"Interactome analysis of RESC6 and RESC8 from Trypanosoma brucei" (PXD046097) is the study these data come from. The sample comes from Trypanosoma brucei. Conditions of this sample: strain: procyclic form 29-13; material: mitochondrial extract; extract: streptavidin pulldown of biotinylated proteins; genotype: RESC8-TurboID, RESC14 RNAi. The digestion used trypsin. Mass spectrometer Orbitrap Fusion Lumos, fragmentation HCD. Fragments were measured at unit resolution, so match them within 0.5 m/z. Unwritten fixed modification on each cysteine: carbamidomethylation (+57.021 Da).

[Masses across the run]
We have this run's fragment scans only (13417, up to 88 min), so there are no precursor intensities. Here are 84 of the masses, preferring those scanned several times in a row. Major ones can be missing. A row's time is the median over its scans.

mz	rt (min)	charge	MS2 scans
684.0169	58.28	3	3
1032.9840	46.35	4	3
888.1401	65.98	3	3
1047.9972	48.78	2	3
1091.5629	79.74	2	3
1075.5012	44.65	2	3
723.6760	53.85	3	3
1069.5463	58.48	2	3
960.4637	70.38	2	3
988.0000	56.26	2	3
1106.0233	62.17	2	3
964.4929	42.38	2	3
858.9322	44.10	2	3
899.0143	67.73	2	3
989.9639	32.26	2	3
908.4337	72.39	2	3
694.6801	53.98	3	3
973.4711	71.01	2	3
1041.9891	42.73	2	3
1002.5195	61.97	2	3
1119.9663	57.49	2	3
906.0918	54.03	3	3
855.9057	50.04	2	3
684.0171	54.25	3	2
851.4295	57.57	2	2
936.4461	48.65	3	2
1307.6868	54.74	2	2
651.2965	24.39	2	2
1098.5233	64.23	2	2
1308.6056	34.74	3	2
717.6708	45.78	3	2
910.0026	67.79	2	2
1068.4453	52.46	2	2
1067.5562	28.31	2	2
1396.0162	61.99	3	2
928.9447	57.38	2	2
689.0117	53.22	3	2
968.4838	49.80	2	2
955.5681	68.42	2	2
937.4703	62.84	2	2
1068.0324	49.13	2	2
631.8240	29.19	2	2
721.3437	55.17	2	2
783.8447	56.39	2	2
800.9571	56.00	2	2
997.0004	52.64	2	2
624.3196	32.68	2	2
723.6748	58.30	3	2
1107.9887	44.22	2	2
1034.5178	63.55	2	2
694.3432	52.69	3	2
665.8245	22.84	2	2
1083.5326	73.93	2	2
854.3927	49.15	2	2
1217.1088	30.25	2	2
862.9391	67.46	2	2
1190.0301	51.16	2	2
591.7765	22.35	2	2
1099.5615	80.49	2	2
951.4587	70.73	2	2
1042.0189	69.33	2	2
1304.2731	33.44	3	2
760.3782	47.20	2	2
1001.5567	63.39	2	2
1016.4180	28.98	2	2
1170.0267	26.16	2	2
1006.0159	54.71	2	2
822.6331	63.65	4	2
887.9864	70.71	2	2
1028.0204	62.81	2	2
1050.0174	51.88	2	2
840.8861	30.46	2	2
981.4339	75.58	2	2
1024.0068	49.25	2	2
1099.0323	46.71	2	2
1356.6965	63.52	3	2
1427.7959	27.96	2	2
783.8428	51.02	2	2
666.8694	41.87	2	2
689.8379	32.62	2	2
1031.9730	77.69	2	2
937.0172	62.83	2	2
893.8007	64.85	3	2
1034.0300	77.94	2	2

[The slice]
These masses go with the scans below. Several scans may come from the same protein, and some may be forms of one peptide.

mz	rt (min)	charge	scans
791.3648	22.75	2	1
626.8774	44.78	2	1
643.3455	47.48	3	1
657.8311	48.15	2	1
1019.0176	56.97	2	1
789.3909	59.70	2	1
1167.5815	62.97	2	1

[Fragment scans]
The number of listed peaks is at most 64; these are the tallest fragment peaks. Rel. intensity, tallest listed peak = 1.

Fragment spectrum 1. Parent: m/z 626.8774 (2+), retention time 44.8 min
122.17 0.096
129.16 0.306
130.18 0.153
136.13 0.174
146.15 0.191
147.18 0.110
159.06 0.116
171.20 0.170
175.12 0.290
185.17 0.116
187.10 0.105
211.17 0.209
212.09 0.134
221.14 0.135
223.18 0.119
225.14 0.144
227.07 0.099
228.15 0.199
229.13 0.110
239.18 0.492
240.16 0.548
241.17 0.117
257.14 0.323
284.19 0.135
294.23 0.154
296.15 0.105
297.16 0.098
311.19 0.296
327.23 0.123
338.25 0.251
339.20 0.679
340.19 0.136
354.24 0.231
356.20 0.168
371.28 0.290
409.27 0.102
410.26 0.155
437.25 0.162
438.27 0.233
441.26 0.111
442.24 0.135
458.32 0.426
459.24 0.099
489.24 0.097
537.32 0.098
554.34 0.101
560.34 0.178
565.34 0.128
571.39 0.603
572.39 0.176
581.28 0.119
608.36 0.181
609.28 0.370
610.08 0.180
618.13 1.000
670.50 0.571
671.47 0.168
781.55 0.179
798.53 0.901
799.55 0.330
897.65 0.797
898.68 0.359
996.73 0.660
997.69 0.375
Interpretation: QQVVQVLSPVR
Estimated probability: 99%
Annotated peaks:
y1	175.12
b2-H2O	239.18
b2-NH3	240.16
b2	257.14
b3-H2O	338.25
b3-NH3	339.20
y3-NH3	354.24
b3	356.20
y3	371.28
b4-H2O	437.25
b4-NH3	438.27
y4-NH3	441.26
y4	458.32
y4 M+1	459.24
b5-H2O	565.34
y5	571.39
y5 M+1	572.39
prec-H2O 2+	618.13
y6	670.50
y6 M+1	671.47
y7	798.53
y7 M+1	799.55
y8	897.65
y8 M+1	898.68
y9	996.73
y9 M+1	997.69

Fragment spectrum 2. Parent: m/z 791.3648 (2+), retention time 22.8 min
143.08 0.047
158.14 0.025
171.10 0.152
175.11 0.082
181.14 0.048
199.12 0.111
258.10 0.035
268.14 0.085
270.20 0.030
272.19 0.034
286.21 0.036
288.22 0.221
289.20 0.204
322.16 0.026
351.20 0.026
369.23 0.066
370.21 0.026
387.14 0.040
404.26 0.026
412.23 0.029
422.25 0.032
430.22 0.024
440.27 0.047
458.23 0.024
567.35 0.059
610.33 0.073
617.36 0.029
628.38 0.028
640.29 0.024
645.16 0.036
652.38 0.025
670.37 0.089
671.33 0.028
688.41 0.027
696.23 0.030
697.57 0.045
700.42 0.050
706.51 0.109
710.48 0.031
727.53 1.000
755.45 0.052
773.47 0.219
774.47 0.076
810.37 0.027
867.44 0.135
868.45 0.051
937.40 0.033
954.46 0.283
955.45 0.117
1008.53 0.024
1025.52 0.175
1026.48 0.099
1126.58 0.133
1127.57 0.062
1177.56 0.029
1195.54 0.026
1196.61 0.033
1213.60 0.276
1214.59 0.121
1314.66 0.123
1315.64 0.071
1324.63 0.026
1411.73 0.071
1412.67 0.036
Interpretation: VAPTSTASGNEYDNR
Estimated probability: 99%
Annotated peaks:
y1-NH3	158.14
b2	171.10
y1	175.11
b3	268.14
y2-NH3	272.19
y2	289.20
b4-H2O	351.20
b4	369.23
y3-NH3	387.14
y3	404.26
y4	567.35
b7-H2O	610.33
b7	628.38
y5	696.23
y13 2+	706.51
b9-NH3	755.45
y6	810.37
y7	867.44
y8-NH3	937.40
y8	954.46
y8 M+1	955.45
y9-NH3	1008.53
y9	1025.52
y9 M+1	1026.48
y10	1126.58
y10 M+1	1127.57
y11-H2O	1195.54
y11-NH3	1196.61
y11	1213.60
y11 M+1	1214.59
y12	1314.66
y12 M+1	1315.64
y13	1411.73
y13 M+1	1412.67

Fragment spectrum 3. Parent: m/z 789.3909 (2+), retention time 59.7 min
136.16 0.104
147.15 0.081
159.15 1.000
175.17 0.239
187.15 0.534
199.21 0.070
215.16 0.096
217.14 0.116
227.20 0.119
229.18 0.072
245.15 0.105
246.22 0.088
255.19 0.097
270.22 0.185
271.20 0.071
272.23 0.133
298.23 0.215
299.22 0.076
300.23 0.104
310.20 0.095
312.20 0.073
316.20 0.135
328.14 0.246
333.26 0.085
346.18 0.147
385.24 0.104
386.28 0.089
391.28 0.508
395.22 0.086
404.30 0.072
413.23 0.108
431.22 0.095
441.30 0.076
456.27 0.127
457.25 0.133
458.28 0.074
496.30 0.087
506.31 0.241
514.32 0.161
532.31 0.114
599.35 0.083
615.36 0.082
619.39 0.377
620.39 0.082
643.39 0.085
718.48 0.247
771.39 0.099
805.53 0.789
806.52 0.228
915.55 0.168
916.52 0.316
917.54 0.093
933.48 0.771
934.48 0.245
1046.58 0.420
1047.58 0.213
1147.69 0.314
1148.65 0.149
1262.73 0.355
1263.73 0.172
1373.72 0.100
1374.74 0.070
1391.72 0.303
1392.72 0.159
Interpretation: SVEDTLQSVLDSER
Estimated probability: 99%
Annotated peaks:
a2	159.15
y1	175.17
b2	187.15
b3-H2O	298.23
b3	316.20
y3	391.28
b4-H2O	413.23
b4	431.22
y4	506.31
b5-H2O	514.32
b5	532.31
y5	619.39
y5 M+1	620.39
y6	718.48
y7	805.53
y7 M+1	806.52
y8-H2O	915.55
y8-NH3	916.52
y8-NH3 M+1	917.54
y8	933.48
y8 M+1	934.48
y9	1046.58
y9 M+1	1047.58
y10	1147.69
y10 M+1	1148.65
y11	1262.73
y11 M+1	1263.73
y12-H2O	1373.72
y12	1391.72
y12 M+1	1392.72

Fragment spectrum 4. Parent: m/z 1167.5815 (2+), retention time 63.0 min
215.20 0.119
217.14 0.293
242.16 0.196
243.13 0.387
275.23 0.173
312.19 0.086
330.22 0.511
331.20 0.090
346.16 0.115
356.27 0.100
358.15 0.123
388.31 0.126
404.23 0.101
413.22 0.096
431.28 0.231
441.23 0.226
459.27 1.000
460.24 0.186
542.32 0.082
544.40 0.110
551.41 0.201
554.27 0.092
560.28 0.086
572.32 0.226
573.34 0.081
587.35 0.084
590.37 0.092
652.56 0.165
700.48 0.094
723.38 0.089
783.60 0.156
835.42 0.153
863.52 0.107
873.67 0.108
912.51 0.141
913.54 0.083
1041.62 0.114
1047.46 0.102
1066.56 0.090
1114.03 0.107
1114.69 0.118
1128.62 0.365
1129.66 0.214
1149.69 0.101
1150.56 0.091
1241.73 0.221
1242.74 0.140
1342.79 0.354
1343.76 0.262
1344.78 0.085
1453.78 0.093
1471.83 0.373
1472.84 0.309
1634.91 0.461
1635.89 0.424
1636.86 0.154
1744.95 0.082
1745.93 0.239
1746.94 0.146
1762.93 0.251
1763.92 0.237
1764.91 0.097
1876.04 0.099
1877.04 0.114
Interpretation: TDLEIQYETLSEEMTYLKK
Estimated probability: 99%
Annotated peaks:
b2	217.14
y2	275.23
b3-H2O	312.19
b3	330.22
y3	388.31
a4	431.28
b4-H2O	441.23
b4	459.27
b4 M+1	460.24
a5	544.40
y4	551.41
b5-H2O	554.27
b5	572.32
b5 M+1	573.34
y5	652.56
b6	700.48
y6	783.60
a7	835.42
b7	863.52
y7	912.51
y7 M+1	913.54
y8	1041.62
y9	1128.62
y9 M+1	1129.66
y10	1241.73
y10 M+1	1242.74
y11	1342.79
y11 M+1	1343.76
y12-H2O	1453.78
y12	1471.83
y12 M+1	1472.84
y13	1634.91
y13 M+1	1635.89
y14-H2O	1744.95
y14-NH3	1745.93
y14-NH3 M+1	1746.94
y14	1762.93
y14 M+1	1763.92
y15	1876.04
y15 M+1	1877.04

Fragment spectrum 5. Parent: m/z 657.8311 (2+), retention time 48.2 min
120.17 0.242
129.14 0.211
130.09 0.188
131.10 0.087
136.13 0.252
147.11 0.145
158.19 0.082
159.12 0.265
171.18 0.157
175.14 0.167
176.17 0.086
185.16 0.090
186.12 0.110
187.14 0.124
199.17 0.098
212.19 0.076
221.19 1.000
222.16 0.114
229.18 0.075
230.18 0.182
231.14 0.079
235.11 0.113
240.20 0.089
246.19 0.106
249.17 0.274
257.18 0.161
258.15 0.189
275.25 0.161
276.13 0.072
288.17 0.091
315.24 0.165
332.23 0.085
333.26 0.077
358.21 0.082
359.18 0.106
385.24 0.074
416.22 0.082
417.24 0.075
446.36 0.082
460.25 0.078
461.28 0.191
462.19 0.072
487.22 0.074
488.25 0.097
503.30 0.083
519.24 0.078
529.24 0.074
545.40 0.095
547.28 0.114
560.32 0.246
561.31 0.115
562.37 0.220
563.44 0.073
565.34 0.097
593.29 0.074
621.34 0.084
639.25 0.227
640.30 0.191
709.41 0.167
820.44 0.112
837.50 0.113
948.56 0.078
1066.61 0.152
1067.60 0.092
Interpretation: TFTQQFTWQK
Estimated probability: 99%
Annotated peaks:
immonium F	120.17
y1-H2O	129.14
y1	147.11
immonium W	159.12
a2	221.19
b2	249.17
y2-H2O	257.18
y2-NH3	258.15
y2	275.25
b3-H2O	332.23
b4-H2O	460.25
y3 or b4-NH3	461.28
y4	562.37
y4 M+1	563.44
y5	709.41
y6-NH3	820.44
y6	837.50
y7-NH3	948.56
y8	1066.61
y8 M+1	1067.60

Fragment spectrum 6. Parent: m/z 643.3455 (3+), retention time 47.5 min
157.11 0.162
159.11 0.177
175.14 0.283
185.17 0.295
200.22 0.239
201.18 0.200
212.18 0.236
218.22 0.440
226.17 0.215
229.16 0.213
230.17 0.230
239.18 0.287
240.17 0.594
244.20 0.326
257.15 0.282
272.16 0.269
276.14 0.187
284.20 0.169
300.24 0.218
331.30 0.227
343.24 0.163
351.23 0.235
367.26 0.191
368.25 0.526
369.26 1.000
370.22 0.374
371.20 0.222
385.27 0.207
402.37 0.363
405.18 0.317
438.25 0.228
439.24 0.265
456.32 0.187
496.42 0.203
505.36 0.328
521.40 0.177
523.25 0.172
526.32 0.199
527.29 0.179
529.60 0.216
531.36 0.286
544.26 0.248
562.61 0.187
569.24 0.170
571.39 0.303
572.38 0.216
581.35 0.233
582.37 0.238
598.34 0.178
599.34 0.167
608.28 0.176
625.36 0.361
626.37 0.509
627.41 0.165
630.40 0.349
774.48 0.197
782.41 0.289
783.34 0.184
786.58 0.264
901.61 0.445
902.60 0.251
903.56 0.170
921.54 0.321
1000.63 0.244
Interpretation: QQQATQDKVDGVVEALAK
Estimated probability: 99%
Annotated peaks:
y2-H2O	200.22
y2	218.22
a2	229.16
b2-H2O	239.18
b2-NH3	240.17
b2	257.15
y3	331.30
b3-H2O	367.26
b3-NH3	368.25
b3	385.27
y4	402.37
b4-H2O	438.25
b4-NH3	439.24
b4	456.32
b9-H2O 2+	505.36
y5	531.36
y6	630.40
b7-H2O	782.41
b7-H2O M+1	783.34
y8	786.58
y9	901.61
y9 M+1	902.60
y10	1000.63

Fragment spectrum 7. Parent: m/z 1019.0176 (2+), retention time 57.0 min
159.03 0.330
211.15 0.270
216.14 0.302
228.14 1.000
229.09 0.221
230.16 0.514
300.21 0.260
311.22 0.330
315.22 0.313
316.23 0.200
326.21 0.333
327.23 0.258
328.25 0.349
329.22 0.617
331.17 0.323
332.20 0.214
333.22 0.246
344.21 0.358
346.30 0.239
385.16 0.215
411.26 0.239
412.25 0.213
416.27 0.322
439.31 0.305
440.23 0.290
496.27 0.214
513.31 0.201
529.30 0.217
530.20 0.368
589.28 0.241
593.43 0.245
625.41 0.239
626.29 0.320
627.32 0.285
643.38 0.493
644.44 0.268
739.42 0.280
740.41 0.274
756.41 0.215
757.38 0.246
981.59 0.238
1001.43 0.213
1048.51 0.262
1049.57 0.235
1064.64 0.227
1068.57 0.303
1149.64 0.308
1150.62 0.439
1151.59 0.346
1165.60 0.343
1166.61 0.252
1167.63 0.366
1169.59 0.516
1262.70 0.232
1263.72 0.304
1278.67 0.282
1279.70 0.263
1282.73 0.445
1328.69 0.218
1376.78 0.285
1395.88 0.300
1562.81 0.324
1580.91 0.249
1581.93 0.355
Interpretation: unidentified

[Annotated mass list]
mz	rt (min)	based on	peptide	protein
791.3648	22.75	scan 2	VAPTSTASGNEYDNR	Uncharacterized protein (Q386I2)
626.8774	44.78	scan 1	QQVVQVLSPVR	Uncharacterized protein (Q386I2)
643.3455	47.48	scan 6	QQQATQDKVDGVVEALAK	Uncharacterized protein (Q386I2)
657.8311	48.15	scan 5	TFTQQFTWQK	Uncharacterized protein (Q386I2)
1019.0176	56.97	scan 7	unknown	-
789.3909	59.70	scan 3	SVEDTLQSVLDSER	Uncharacterized protein (Q386I2)
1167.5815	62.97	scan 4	TDLEIQYETLSEEMTYLKK	-

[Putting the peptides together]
- Scans 1, 2, 3, 5 and 6: 5 peptides of Uncharacterized protein (Tb11.02.0800, Q386I2). These scans cover residues 577-591, 696-713, 835-848, 1309-1318 and 1389-1399 of its 1501 residues.